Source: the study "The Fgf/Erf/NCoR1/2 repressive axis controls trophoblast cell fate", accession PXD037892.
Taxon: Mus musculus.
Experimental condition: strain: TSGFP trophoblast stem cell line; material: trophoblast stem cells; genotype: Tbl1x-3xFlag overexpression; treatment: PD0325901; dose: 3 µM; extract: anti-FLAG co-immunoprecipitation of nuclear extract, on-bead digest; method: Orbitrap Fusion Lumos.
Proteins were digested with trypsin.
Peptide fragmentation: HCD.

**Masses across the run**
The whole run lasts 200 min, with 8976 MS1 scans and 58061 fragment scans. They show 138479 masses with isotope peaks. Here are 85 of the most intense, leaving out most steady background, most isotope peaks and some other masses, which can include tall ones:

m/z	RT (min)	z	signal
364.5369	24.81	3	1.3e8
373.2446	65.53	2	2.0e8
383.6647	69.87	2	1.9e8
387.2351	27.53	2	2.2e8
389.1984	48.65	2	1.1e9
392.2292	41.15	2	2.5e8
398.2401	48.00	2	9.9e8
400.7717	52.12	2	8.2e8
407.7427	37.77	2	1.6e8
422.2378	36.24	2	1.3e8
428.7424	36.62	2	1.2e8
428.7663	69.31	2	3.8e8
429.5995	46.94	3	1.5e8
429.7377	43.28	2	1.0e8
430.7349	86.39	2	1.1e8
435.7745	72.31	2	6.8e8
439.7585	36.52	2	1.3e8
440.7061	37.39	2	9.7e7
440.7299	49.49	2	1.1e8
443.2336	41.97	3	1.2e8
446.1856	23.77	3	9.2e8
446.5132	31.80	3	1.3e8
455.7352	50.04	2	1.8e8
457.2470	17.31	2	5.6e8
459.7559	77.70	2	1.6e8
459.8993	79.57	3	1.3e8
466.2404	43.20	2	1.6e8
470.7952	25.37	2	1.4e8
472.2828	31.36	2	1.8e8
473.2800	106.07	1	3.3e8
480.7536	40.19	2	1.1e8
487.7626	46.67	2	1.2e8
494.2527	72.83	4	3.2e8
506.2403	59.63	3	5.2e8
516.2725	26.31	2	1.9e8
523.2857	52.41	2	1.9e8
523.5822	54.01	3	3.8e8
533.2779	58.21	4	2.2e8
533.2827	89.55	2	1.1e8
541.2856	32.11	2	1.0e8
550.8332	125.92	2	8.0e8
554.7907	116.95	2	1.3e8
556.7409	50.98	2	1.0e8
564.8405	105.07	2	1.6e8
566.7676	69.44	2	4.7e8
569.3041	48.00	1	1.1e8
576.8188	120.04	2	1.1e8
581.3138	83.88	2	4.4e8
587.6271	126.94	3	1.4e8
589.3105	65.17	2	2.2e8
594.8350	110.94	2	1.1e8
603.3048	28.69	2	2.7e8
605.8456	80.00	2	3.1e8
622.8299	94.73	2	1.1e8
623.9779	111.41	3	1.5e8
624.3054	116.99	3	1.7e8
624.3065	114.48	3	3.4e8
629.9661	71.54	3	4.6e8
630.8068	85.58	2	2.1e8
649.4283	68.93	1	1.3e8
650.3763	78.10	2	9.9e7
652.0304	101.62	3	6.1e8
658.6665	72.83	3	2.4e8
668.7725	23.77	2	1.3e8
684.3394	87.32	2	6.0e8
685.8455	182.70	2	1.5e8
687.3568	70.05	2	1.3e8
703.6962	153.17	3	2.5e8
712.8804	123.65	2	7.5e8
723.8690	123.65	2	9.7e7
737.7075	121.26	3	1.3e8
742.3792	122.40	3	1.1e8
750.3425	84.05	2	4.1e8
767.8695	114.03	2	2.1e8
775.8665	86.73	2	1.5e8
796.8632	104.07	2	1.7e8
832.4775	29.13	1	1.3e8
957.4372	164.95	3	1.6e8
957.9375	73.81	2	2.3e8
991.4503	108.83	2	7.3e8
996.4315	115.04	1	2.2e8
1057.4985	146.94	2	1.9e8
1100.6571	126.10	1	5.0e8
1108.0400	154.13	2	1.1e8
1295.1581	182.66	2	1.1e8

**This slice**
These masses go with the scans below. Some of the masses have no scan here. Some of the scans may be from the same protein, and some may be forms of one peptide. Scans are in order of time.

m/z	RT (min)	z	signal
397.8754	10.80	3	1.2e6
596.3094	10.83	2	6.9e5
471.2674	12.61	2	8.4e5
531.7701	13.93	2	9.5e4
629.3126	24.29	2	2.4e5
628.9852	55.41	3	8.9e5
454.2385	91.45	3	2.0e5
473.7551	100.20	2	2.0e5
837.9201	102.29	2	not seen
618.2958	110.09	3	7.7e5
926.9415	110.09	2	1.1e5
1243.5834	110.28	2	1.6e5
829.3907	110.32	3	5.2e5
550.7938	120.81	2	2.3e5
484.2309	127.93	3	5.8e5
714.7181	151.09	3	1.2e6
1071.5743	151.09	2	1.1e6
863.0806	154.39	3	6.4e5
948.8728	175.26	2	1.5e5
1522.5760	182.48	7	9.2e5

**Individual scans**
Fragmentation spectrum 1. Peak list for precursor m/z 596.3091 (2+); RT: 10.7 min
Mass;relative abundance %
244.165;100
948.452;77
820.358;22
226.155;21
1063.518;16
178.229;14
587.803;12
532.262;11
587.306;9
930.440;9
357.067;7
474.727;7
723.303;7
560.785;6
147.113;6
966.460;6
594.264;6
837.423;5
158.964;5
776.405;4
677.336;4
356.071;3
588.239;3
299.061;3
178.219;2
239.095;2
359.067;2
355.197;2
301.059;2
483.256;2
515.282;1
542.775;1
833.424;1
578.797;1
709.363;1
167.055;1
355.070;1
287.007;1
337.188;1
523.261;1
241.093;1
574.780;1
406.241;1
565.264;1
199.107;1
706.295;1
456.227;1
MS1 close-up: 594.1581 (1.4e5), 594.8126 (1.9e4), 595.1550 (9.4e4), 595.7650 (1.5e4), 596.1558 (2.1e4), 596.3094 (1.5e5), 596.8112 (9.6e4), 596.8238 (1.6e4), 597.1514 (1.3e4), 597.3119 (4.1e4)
Call: KPEGAGHVGDPK
Est. probability: 0.99
Source protein: RIKEN cDNA 2200002D01 gene (2200002D01Rik, Q9D809)
Peak identities: 147.113 -> y1 | 244.165 -> y2 | 515.282 -> y5 | 709.363 -> y7 | 837.423 -> y9 | 966.460 -> y10 | 1063.518 -> y11 | 532.262 -> y11++ | 226.155 -> b2 | 355.197 -> b3 | 483.256 -> b5 | 677.336 -> b7 | 776.405 -> b8 | 833.424 -> b9 | 948.452 -> b10 | 474.727 -> b10++ | 523.261 -> b11++ | 337.188 -> b3-H2O | 930.440 -> b10-H2O | 587.306 -> p-H2O++ | 587.803 -> p-H2O++ isotope

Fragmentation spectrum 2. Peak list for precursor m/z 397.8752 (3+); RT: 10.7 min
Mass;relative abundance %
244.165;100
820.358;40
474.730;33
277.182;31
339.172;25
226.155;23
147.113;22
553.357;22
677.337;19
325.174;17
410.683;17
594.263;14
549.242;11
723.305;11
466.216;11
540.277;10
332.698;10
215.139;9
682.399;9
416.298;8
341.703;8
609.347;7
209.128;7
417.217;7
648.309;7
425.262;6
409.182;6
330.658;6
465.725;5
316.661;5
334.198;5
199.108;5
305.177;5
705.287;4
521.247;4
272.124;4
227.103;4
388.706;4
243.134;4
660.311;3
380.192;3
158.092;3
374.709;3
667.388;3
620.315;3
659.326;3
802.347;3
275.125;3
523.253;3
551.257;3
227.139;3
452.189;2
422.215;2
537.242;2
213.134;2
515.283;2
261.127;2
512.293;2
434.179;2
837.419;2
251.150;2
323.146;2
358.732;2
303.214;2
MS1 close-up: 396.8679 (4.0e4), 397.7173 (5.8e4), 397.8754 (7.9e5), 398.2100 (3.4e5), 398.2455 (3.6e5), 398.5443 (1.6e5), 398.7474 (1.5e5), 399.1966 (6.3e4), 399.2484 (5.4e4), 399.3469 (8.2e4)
The same neutral mass as scan 1, in a different charge state and at about the same time. Recurring here: scan 1's b2, b7, b10++, b11++, y1, y2, y5 and y9.
Call: KPEGAGHVGDPK
Est. probability: 0.98
Source protein: RIKEN cDNA 2200002D01 gene (2200002D01Rik, Q9D809)
Peak identities: 147.113 -> y1 | 244.165 -> y2 | 515.283 -> y5 | 837.419 -> y9 | 226.155 -> b2 | 540.277 -> b6 | 677.337 -> b7 | 339.172 -> b7++ | 388.706 -> b8++ | 417.217 -> b9++ | 474.730 -> b10++ | 523.253 -> b11++ | 227.139 -> y2-NH3 | 209.128 -> b2-NH3 | 659.326 -> b7-H2O | 660.311 -> b7-NH3 | 330.658 -> b7-NH3++ | 380.192 -> b8-NH3++ | 465.725 -> b10-H2O++ | 466.216 -> b10-NH3++ | 199.108 -> internal PE-CO | 227.103 -> internal PE | 272.124 -> internal VGD | 323.146 -> internal GAGH | 409.182 -> internal HVGD | 549.242 -> internal PEGAGH

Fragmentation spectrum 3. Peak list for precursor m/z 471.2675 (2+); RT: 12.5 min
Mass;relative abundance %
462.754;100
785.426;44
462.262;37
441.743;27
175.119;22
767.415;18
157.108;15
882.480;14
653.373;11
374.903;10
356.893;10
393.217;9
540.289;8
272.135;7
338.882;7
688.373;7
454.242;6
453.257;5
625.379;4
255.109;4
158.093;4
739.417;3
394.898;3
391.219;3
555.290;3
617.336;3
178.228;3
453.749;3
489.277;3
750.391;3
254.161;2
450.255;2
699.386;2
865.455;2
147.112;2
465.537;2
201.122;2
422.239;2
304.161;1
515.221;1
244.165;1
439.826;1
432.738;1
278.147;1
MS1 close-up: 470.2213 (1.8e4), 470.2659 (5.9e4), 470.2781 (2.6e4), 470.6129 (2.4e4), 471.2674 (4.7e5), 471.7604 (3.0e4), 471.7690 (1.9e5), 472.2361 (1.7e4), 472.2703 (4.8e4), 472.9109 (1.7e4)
Call: RPAQSINR
Est. probability: 0.99
Source protein: THO complex subunit 4 (Alyref, O08583)
Peak identities: 175.119 -> y1 | 489.277 -> y4 | 617.336 -> y5 | 688.373 -> y6 | 785.426 -> y7 | 393.217 -> y7++ | 254.161 -> b2 | 453.257 -> b4 | 540.289 -> b5 | 653.373 -> b6 | 767.415 -> b7 | 157.108 -> y1-H2O | 158.093 -> y1-NH3 | 272.135 -> y2-NH3 | 750.391 -> b7-NH3 | 625.379 -> a6 | 739.417 -> a7 | 462.262 -> p-H2O++ | 462.754 -> p-NH3++ | 201.122 -> internal SI

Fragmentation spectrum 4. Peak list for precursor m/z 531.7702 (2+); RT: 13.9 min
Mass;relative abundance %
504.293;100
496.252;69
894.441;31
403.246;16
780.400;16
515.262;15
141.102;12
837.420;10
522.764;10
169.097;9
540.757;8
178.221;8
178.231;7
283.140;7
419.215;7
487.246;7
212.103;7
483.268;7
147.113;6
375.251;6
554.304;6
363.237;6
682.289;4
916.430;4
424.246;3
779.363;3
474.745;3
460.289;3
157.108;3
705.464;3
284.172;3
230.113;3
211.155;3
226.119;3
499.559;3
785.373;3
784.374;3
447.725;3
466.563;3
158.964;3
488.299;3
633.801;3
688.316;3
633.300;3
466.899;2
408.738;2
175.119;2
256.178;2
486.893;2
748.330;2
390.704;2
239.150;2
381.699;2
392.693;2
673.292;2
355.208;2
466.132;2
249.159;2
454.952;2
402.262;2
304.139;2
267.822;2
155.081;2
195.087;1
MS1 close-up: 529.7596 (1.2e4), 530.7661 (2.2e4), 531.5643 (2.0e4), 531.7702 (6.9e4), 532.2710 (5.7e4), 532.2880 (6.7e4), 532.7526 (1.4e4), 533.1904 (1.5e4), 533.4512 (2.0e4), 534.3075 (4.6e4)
Call: APGGPEAGAAHK
Est. probability: 0.99
Source protein: RIKEN cDNA 2200002D01 gene (2200002D01Rik, Q9D809)
Peak identities: 147.113 -> y1 | 284.172 -> y2 | 355.208 -> y3 | 483.268 -> y5 | 554.304 -> y6 | 780.400 -> y8 | 390.704 -> y8++ | 837.420 -> y9 | 419.215 -> y9++ | 894.441 -> y10 | 447.725 -> y10++ | 496.252 -> y11++ | 169.097 -> b2 | 226.119 -> b3 | 283.140 -> b4 | 779.363 -> b10 | 916.430 -> b11 | 381.699 -> y8-H2O++ | 487.246 -> y11-H2O++ | 141.102 -> a2 | 522.764 -> p-H2O++ | 155.081 -> internal PG | 212.103 -> internal PGG

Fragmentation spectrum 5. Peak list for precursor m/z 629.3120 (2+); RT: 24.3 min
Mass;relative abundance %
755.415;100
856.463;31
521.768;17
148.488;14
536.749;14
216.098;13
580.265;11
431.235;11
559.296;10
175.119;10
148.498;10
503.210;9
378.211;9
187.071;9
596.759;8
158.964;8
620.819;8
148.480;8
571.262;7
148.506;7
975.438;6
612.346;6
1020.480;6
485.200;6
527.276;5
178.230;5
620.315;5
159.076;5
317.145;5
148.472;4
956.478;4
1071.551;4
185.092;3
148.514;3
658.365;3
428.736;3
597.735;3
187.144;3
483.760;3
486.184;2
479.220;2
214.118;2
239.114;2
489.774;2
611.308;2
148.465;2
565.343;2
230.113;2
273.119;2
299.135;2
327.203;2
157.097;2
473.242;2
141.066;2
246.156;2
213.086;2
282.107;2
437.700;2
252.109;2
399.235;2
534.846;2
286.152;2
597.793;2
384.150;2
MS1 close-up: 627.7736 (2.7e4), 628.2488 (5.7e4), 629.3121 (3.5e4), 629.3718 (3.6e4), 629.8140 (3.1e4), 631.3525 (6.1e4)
Call: GESQTPVQGQAR
Est. probability: 0.99
Source protein: Bromodomain adjacent to zinc finger domain protein 2A (Baz2a, Q91YE5)
Peak identities: 175.119 -> y1 | 246.156 -> y2 | 431.235 -> y4 | 559.296 -> y5 | 658.365 -> y6 | 755.415 -> y7 | 378.211 -> y7++ | 856.463 -> y8 | 428.736 -> y8++ | 1071.551 -> y10 | 187.071 -> b2 | 503.210 -> b5 | 483.760 -> y9-H2O++ | 527.276 -> y10-H2O++ | 384.150 -> b4-H2O | 485.200 -> b5-H2O | 486.184 -> b5-NH3 | 159.076 -> a2 | 216.098 -> internal SQ | 230.113 -> internal QT | 299.135 -> internal SQT-H2O | 317.145 -> internal SQT

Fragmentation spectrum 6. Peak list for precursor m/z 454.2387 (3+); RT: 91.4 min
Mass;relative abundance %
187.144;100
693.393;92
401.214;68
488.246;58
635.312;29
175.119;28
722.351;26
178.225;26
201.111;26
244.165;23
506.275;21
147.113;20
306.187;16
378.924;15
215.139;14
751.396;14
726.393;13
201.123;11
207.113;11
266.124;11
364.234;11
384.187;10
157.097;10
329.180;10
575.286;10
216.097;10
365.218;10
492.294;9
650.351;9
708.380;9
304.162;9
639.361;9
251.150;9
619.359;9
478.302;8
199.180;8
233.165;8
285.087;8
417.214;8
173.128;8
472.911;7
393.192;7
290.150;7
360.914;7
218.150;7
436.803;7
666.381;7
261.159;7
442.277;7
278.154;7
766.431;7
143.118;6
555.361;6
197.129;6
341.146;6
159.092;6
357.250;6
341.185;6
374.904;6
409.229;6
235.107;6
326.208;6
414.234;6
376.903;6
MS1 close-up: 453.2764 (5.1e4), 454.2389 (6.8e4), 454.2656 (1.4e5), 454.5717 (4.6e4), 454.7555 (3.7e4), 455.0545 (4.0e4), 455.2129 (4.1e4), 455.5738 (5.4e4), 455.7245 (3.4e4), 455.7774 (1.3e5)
Call: LLHQFSFSPER
Est. probability: 0.99
Source protein: Anaphase-promoting complex subunit 2 (Anapc2, Q8BZQ7)
Peak identities: 175.119 -> y1 | 304.162 -> y2 | 401.214 -> y3 | 201.111 -> y3++ | 488.246 -> y4 | 635.312 -> y5 | 722.351 -> y6 | 364.234 -> b3 | 492.294 -> b4 | 639.361 -> b5 | 726.393 -> b6 | 384.187 -> y3-NH3 | 708.380 -> b6-H2O | 199.180 -> a2

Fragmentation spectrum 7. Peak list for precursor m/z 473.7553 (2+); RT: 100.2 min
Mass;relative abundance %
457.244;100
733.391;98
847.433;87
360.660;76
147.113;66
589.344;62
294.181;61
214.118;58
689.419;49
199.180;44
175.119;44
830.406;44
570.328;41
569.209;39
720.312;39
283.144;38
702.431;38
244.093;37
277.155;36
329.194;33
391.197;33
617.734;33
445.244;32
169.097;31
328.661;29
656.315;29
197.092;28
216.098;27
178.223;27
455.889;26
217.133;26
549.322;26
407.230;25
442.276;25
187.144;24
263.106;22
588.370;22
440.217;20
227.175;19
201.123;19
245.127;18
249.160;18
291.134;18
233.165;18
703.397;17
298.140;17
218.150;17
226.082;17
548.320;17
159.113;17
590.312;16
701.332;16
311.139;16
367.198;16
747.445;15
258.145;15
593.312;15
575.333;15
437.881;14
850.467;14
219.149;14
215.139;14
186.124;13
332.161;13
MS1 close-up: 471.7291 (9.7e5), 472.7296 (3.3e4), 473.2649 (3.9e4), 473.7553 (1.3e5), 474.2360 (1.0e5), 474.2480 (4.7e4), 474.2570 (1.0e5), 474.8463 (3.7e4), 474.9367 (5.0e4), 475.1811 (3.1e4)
Call: VNYIYFK
Est. probability: 0.99
Source protein: Serine protease inhibitor A3K (Serpina3k, P07759) (or a close relative)
Peak identities: 147.113 -> y1 | 294.181 -> y2 | 457.244 -> y3 | 570.328 -> y4 | 733.391 -> y5 | 367.198 -> y5++ | 847.433 -> y6 | 214.118 -> b2 | 277.155 -> y2-NH3 | 440.217 -> y3-NH3 | 830.406 -> y6-NH3 | 197.092 -> b2-NH3 | 186.124 -> a2 | 391.197 -> internal NYI

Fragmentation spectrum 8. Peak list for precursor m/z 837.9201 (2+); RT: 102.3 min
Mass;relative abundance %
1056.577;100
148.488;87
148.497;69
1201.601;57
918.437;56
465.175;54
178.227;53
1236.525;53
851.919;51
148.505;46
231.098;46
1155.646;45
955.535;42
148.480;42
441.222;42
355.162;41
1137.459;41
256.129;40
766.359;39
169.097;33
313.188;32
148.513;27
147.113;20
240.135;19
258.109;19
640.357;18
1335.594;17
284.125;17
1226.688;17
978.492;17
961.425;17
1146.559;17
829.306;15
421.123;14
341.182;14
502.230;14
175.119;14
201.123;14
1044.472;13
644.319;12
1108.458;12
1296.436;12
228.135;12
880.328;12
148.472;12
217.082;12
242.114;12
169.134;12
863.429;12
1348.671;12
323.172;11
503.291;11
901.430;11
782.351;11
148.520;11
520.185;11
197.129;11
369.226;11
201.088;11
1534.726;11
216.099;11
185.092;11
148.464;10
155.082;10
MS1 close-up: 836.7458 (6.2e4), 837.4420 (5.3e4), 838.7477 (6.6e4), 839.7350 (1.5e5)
Call: VC[Methylthio]AEAVTTTLHQVTR
Est. probability: 0.99
Source protein: Anaphase-promoting complex subunit 2 (Anapc2, Q8BZQ7)
Peak identities: 175.119 -> y1 | 503.291 -> y4 | 640.357 -> y5 | 955.535 -> y8 | 1056.577 -> y9 | 1155.646 -> y10 | 1226.688 -> y11 | 520.185 -> b5

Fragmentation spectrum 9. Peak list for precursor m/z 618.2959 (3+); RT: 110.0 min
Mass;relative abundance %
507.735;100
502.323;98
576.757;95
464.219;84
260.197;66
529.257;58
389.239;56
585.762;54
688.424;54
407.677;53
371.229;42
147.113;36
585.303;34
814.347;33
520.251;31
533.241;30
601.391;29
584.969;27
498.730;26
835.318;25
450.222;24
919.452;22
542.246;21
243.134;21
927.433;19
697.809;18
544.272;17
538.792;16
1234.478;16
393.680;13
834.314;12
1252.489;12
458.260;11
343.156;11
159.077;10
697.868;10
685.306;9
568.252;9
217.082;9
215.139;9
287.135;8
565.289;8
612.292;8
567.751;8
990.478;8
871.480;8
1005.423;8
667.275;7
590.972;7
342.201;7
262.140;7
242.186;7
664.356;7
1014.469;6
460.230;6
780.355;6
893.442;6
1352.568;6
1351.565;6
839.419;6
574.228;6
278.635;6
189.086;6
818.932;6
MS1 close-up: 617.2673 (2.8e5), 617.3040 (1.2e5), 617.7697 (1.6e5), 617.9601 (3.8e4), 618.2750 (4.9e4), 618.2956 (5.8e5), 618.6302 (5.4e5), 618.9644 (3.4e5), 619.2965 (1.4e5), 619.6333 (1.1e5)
Call: HFRDEELSC[Trioxidation]SVLELK
Est. probability: 0.90
Source protein: Serine protease inhibitor A3K (Serpina3k, P07759) (or a close relative)
Peak identities: 147.113 -> y1 | 260.197 -> y2 | 389.239 -> y3 | 502.323 -> y4 | 601.391 -> y5 | 688.424 -> y6 | 839.419 -> y7 | 278.635 -> b4++ | 685.306 -> b5 | 343.156 -> b5++ | 814.347 -> b6 | 407.677 -> b6++ | 927.433 -> b7 | 464.219 -> b7++ | 1014.469 -> b8 | 507.735 -> b8++ | 1252.489 -> b10 | 1351.565 -> b11 | 242.186 -> y2-H2O | 371.229 -> y3-H2O | 498.730 -> b8-H2O++ | 574.228 -> b9-H2O++ | 1234.478 -> b10-H2O | 667.275 -> b11-H2O++ | 612.292 -> p-H2O+++ | 215.139 -> internal EL-CO | 243.134 -> internal EL | 342.201 -> internal VLE | 1352.568 -> b11 isotope

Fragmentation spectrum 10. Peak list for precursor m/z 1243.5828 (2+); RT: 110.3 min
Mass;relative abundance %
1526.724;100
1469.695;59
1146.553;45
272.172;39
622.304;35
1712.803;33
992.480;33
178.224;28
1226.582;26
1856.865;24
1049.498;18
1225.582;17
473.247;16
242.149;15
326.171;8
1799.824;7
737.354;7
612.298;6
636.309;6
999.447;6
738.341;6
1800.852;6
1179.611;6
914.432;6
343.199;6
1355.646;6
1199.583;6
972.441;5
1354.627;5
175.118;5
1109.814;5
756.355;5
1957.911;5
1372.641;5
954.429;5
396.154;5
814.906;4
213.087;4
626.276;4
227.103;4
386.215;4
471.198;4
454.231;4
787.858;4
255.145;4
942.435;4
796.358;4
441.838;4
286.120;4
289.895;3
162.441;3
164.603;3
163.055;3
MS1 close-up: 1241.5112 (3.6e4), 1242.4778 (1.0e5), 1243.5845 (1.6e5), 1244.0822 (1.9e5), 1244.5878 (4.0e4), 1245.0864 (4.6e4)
Call: ETIQGTGSWGPEPPGPGTTYSNPR
Est. probability: 0.99
Source protein: Sentrin-specific protease 3 (Senp3, Q9EP97)
Peak identities: 175.118 -> y1 | 272.172 -> y2 | 386.215 -> y3 | 473.247 -> y4 | 636.309 -> y5 | 737.354 -> y6 | 992.480 -> y9 | 1049.498 -> y10 | 1146.553 -> y11 | 622.304 -> y12++ | 1372.641 -> y13 | 1469.695 -> y14 | 1526.724 -> y15 | 1712.803 -> y16 | 1799.824 -> y17 | 1856.865 -> y18 | 1957.911 -> y19 | 255.145 -> y2-NH3 | 1225.582 -> y12-H2O | 1226.582 -> y12-NH3 | 1354.627 -> y13-H2O | 213.087 -> b2-H2O | 326.171 -> b3-H2O | 454.231 -> b4-H2O | 612.298 -> b6-H2O | 756.355 -> b8-H2O | 942.435 -> b9-H2O | 999.447 -> b10-H2O | 227.103 -> internal PE | 242.149 -> internal IQ | 343.199 -> internal TIQ

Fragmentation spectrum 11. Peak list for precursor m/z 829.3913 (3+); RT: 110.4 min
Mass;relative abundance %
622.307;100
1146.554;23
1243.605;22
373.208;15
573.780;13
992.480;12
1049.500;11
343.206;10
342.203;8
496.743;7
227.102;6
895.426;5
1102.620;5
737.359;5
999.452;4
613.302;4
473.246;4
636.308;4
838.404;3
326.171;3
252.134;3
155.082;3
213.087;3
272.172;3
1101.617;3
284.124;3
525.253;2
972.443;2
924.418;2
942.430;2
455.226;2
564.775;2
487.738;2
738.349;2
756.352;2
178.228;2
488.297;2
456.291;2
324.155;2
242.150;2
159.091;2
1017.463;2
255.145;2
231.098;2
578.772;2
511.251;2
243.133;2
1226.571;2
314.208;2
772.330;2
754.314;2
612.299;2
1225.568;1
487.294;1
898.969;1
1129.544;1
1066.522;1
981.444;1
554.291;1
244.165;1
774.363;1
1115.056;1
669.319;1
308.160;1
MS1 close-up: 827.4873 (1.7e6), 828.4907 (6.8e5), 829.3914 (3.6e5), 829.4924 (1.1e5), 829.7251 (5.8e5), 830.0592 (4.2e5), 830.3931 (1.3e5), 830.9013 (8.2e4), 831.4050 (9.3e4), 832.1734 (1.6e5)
Same neutral mass as scan 10, in a different charge state and at about the same time. The peaks in common include that scan's y2, y4, y5, y6, y9, y10, y11 and y12++.
Call: ETIQGTGSWGPEPPGPGTTYSNPR
Est. probability: 0.99
Source protein: Sentrin-specific protease 3 (Senp3, Q9EP97)
Peak identities: 272.172 -> y2 | 473.246 -> y4 | 636.308 -> y5 | 737.359 -> y6 | 838.404 -> y7 | 895.426 -> y8 | 992.480 -> y9 | 496.743 -> y9++ | 1049.500 -> y10 | 525.253 -> y10++ | 1146.554 -> y11 | 573.780 -> y11++ | 1243.605 -> y12 | 622.307 -> y12++ | 231.098 -> b2 | 774.363 -> b8 | 1017.463 -> b10 | 255.145 -> y2-NH3 | 487.738 -> y9-H2O++ | 564.775 -> y11-H2O++ | 1226.571 -> y12-NH3 | 613.302 -> y12-H2O++ | 213.087 -> b2-H2O | 326.171 -> b3-H2O | 511.251 -> b5-H2O | 612.299 -> b6-H2O | 669.319 -> b7-H2O | 756.352 -> b8-H2O | 942.430 -> b9-H2O | 999.452 -> b10-H2O | 155.082 -> internal GP | 227.102 -> internal PE | 242.150 -> internal IQ | 252.134 -> internal PPG | 284.124 -> internal GPE | 324.155 -> internal PEP | 159.091 -> imm(W)

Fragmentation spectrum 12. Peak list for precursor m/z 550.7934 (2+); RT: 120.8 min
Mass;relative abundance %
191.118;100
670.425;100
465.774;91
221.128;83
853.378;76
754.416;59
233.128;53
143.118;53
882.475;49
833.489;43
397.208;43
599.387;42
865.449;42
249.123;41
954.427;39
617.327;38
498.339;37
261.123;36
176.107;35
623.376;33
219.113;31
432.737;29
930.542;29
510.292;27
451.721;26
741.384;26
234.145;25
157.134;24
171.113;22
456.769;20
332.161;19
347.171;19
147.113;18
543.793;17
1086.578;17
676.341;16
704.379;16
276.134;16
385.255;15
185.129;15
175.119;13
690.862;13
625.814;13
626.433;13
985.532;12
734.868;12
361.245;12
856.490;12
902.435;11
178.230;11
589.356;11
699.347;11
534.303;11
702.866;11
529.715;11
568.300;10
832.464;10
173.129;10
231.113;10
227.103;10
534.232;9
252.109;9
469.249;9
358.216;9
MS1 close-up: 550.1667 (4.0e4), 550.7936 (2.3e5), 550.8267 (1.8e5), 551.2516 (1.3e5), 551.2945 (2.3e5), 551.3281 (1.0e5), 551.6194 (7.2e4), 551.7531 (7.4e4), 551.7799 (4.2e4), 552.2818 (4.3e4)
Call: AFQMLLYSK
Est. probability: 0.99
Source protein: Sentrin-specific protease 3 (Senp3, Q9EP97)
Peak identities: 147.113 -> y1 | 234.145 -> y2 | 397.208 -> y3 | 510.292 -> y4 | 623.376 -> y5 | 754.416 -> y6 | 882.475 -> y7 | 219.113 -> b2 | 347.171 -> b3 | 704.379 -> b6 | 865.449 -> y7-NH3 | 432.737 -> y7-H2O++ | 191.118 -> a2 | 358.216 -> internal MLL
Probable co-eluting peptide: GLPYATIIPR/2 at m/z 550.83, with 171.113 -> b2 | 175.119 -> y1 | 385.255 -> y3 | 498.339 -> y4 | 599.387 -> y5 | 670.425 -> y6 | 833.489 -> y7 | 930.542 -> y8

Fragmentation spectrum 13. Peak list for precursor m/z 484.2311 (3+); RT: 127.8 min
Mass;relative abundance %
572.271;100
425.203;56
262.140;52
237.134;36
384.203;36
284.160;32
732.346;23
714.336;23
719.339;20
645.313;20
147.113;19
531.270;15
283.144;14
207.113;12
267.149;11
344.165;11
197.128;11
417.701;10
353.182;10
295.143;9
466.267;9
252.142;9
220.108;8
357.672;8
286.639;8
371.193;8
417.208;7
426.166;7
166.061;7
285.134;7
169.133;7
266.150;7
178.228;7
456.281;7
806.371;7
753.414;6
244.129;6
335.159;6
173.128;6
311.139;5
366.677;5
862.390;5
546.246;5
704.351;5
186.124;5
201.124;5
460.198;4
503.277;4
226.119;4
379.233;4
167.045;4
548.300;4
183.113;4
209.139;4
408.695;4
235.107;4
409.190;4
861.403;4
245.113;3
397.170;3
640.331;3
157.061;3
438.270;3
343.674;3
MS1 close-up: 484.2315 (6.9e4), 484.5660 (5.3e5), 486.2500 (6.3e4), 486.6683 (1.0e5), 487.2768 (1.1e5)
Call: VHFFNSFFYDK
Est. probability: 0.99
Source protein: Sentrin-specific protease 3 (Senp3, Q9EP97)
Peak identities: 147.113 -> y1 | 262.140 -> y2 | 425.203 -> y3 | 572.271 -> y4 | 286.639 -> y4++ | 719.339 -> y5 | 806.371 -> y6 | 237.134 -> b2 | 384.203 -> b3 | 531.270 -> b4 | 645.313 -> b5 | 732.346 -> b6 | 366.677 -> b6++ | 244.129 -> y2-H2O | 245.113 -> y2-NH3 | 714.336 -> b6-H2O | 357.672 -> b6-H2O++ | 861.403 -> b7-H2O | 862.390 -> b7-NH3 | 209.139 -> a2 | 503.277 -> a4 | 704.351 -> a6 | 207.113 -> internal SF-CO | 235.107 -> internal SF | 267.149 -> internal FF-CO | 283.144 -> internal FY-CO | 285.134 -> internal HF | 295.143 -> internal FF | 311.139 -> internal FY | 409.190 -> internal FFN | 426.166 -> internal FYD | 546.246 -> internal HFFN

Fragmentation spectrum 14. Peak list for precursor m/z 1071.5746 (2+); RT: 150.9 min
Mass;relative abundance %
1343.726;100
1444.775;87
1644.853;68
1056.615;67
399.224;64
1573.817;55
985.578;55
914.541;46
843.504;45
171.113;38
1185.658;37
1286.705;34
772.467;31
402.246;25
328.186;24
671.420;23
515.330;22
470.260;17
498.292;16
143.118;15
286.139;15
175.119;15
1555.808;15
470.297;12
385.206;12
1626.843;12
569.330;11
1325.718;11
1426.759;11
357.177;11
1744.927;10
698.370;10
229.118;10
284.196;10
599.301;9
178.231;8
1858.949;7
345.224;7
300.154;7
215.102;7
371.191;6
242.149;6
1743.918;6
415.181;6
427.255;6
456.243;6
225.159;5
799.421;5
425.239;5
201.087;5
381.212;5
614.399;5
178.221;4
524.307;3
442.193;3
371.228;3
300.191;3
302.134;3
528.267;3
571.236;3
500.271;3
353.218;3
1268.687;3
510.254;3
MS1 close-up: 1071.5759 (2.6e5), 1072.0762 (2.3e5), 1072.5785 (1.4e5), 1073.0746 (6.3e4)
Call: AVLDVAETGTEAAAATGVIGGIR
Est. probability: 0.99
Source protein: Serine protease inhibitor A3K (Serpina3k, P07759)
Peak identities: 175.119 -> y1 | 345.224 -> y3 | 402.246 -> y4 | 515.330 -> y5 | 614.399 -> y6 | 671.420 -> y7 | 772.467 -> y8 | 843.504 -> y9 | 914.541 -> y10 | 985.578 -> y11 | 1056.615 -> y12 | 1185.658 -> y13 | 1286.705 -> y14 | 1343.726 -> y15 | 1444.775 -> y16 | 1573.817 -> y17 | 1644.853 -> y18 | 1743.918 -> y19 | 1858.949 -> y20 | 171.113 -> b2 | 284.196 -> b3 | 399.224 -> b4 | 498.292 -> b5 | 569.330 -> b6 | 698.370 -> b7 | 799.421 -> b8 | 1268.687 -> y14-H2O | 1325.718 -> y15-H2O | 1426.759 -> y16-H2O | 1555.808 -> y17-H2O | 1626.843 -> y18-H2O | 381.212 -> b4-H2O | 143.118 -> a2 | 371.228 -> a4 | 470.297 -> a5 | 201.087 -> internal AE | 215.102 -> internal DV | 229.118 -> internal LD | 286.139 -> internal DVA | 300.154 -> internal VAE | 302.134 -> internal AET | 328.186 -> internal VLD | 415.181 -> internal DVAE | 427.255 -> internal VLDV | 1744.927 -> y19 isotope

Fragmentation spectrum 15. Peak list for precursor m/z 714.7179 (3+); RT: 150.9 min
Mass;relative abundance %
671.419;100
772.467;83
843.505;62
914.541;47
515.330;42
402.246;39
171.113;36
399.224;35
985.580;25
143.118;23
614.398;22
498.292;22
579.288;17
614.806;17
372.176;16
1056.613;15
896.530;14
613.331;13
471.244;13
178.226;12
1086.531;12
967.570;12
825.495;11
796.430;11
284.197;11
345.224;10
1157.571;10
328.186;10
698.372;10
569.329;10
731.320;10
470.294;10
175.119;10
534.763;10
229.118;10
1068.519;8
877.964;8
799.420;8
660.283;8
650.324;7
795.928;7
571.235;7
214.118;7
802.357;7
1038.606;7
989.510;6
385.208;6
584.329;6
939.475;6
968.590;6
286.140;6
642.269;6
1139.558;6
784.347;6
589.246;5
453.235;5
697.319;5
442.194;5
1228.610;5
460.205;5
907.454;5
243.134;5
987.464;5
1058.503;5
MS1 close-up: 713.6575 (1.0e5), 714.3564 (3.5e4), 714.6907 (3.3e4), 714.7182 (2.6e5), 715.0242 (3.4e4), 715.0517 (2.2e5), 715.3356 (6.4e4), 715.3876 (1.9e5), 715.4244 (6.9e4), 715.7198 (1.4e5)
The same neutral mass as scan 14, at another charge and at about the same time. Recurring here: scan 14's y5, y6, y7, y8, y9, y10, y11 and y12.
Call: AVLDVAETGTEAAAATGVIGGIR
Est. probability: 0.99
Source protein: Serine protease inhibitor A3K (Serpina3k, P07759)
Peak identities: 175.119 -> y1 | 345.224 -> y3 | 402.246 -> y4 | 515.330 -> y5 | 614.398 -> y6 | 671.419 -> y7 | 772.467 -> y8 | 843.505 -> y9 | 914.541 -> y10 | 985.580 -> y11 | 1056.613 -> y12 | 171.113 -> b2 | 284.197 -> b3 | 399.224 -> b4 | 498.292 -> b5 | 569.329 -> b6 | 698.372 -> b7 | 799.420 -> b8 | 1086.531 -> b11 | 1157.571 -> b12 | 1228.610 -> b13 | 825.495 -> y9-H2O | 896.530 -> y10-H2O | 967.570 -> y11-H2O | 1038.606 -> y12-H2O | 584.329 -> y13-H2O++ | 939.475 -> b10-H2O | 1068.519 -> b11-H2O | 1139.558 -> b12-H2O | 143.118 -> a2 | 470.294 -> a5 | 214.118 -> internal AAA | 229.118 -> internal LD | 286.140 -> internal DVA | 328.186 -> internal VLD

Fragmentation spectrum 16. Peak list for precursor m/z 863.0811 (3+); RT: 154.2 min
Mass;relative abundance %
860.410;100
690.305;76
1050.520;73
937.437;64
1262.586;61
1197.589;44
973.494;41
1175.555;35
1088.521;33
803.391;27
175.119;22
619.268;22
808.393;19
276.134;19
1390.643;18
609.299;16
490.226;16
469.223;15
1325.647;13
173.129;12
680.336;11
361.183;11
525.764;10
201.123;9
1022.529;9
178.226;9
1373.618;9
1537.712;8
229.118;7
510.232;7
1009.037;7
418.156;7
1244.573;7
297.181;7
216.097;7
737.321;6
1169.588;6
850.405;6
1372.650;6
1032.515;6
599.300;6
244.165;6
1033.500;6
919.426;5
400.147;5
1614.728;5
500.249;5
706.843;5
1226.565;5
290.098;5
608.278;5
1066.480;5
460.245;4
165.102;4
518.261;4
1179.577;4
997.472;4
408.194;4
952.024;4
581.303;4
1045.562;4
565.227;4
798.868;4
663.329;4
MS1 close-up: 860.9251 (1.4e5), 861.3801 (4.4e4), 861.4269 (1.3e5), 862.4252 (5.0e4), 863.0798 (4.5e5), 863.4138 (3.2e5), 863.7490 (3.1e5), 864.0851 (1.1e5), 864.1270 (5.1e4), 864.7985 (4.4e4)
Call: SIGDHVAQELFQSSDLGIAEEADR
Est. probability: 0.99
Source protein: Sentrin-specific protease 3 (Senp3, Q9EP97)
Peak identities: 175.119 -> y1 | 361.183 -> y3 | 490.226 -> y4 | 619.268 -> y5 | 690.305 -> y6 | 803.391 -> y7 | 860.410 -> y8 | 973.494 -> y9 | 1088.521 -> y10 | 1175.555 -> y11 | 1262.586 -> y12 | 1390.643 -> y13 | 1537.712 -> y14 | 201.123 -> b2 | 510.232 -> b5 | 609.299 -> b6 | 680.336 -> b7 | 808.393 -> b8 | 937.437 -> b9 | 469.223 -> b9++ | 1050.520 -> b10 | 525.764 -> b10++ | 1197.589 -> b11 | 599.300 -> b11++ | 1325.647 -> b12 | 663.329 -> b12++ | 706.843 -> b13++ | 1614.728 -> b15 | 1244.573 -> y12-H2O | 1373.618 -> y13-NH3 | 919.426 -> b9-H2O | 1032.515 -> b10-H2O | 1033.500 -> b10-NH3 | 1179.577 -> b11-H2O | 798.868 -> b15-H2O++ | 173.129 -> a2 | 581.303 -> a6 | 1022.529 -> a10 | 1169.588 -> a11 | 216.097 -> internal QS | 229.118 -> internal DL | 276.134 -> internal FQ | 290.098 -> internal SSD | 418.156 -> internal QSSD | 518.261 -> internal QELF

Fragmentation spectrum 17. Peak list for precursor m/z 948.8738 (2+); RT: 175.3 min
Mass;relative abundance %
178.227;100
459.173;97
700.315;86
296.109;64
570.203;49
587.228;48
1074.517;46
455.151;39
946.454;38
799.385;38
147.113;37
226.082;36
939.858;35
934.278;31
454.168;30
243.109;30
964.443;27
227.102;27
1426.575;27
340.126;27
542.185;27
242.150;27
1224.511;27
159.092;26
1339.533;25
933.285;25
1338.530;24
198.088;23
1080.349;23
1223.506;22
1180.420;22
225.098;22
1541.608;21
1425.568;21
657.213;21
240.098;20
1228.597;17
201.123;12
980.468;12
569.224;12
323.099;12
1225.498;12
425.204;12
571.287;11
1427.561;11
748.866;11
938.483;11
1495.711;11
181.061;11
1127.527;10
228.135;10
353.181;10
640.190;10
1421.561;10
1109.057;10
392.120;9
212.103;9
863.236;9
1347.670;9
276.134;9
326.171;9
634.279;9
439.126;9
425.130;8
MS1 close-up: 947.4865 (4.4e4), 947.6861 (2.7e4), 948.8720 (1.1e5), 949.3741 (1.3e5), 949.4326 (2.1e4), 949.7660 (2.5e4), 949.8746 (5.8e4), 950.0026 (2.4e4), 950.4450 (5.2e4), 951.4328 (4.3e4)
Call: QNNDSDC[Methylthio]GAFVLQYC[Methylthio]K
Est. probability: 0.99
Source protein: Sentrin-specific protease 3 (Senp3, Q9EP97)
Peak identities: 147.113 -> y1 | 296.109 -> y2 | 459.173 -> y3 | 587.228 -> y4 | 700.315 -> y5 | 799.385 -> y6 | 946.454 -> y7 | 1074.517 -> y9 | 1223.506 -> y10 | 1338.530 -> y11 | 1425.568 -> y12 | 243.109 -> b2 | 569.224 -> y4-H2O | 570.203 -> y4-NH3 | 225.098 -> b2-H2O | 226.082 -> b2-NH3 | 340.126 -> b3-NH3 | 454.168 -> b4-H2O | 455.151 -> b4-NH3 | 542.185 -> b5-NH3 | 657.213 -> b6-NH3 | 863.236 -> b8-NH3 | 933.285 -> b9-H2O | 1080.349 -> b10-H2O | 939.858 -> p-H2O++ | 242.150 -> internal LQ | 276.134 -> internal GAF | 425.130 -> internal C[Methylthio]GAF | 1224.511 -> y10 isotope | 1339.533 -> y11 isotope | 1426.575 -> y12 isotope

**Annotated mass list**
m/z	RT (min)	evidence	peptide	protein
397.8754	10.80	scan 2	KPEGAGHVGDPK	RIKEN cDNA 2200002D01 gene (Q9D809)
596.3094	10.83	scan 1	KPEGAGHVGDPK	RIKEN cDNA 2200002D01 gene (Q9D809)
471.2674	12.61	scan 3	RPAQSINR	Alyref
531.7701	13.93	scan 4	APGGPEAGAAHK	RIKEN cDNA 2200002D01 gene (Q9D809)
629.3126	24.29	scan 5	GESQTPVQGQAR	Baz2a
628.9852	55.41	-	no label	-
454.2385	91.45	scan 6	LLHQFSFSPER	Anapc2
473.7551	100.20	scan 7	VNYIYFK	Serpina3k (or a close relative)
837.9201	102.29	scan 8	VC[Methylthio]AEAVTTTLHQVTR	Anapc2
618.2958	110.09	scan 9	HFRDEELSC[Trioxidation]SVLELK	Serpina3k (or a close relative)
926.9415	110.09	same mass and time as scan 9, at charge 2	HFRDEELSC[Trioxidation]SVLELK	Serpina3k (or a close relative)
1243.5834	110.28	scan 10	ETIQGTGSWGPEPPGPGTTYSNPR	Senp3
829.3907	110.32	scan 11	ETIQGTGSWGPEPPGPGTTYSNPR	Senp3
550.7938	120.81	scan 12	AFQMLLYSK	Senp3
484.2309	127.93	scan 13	VHFFNSFFYDK	Senp3
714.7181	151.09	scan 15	AVLDVAETGTEAAAATGVIGGIR	Serpina3k
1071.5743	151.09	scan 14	AVLDVAETGTEAAAATGVIGGIR	Serpina3k
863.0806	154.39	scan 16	SIGDHVAQELFQSSDLGIAEEADR	Senp3
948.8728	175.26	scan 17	QNNDSDC[Methylthio]GAFVLQYC[Methylthio]K	Senp3
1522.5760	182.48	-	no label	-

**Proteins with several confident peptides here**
- Scans 1, 2 and 4: 2 peptides of RIKEN cDNA 2200002D01 gene (2200002D01Rik, Q9D809). These scans cover residues 15-26 and 32-43 of its 114 residues.
- Scans 6 and 8: 2 peptides of Anaphase-promoting complex subunit 2 (Anapc2, Q8BZQ7). These scans cover residues 271-285 and 542-552 of its 837 residues.
- Scans 7, 9, 14 and 15: 3 peptides of Serine protease inhibitor A3K (Serpina3k, P07759). These scans cover residues 207-213, 252-266 and 361-383 of its 418 residues. 2 of the peptides could also come from a close relative.
- Scans 10, 11, 12, 13, 16 and 17: 5 peptides of Sentrin-specific protease 3 (Senp3, Q9EP97). These scans cover residues 3-26, 126-134, 269-292, 416-426 and 520-535 of its 568 residues.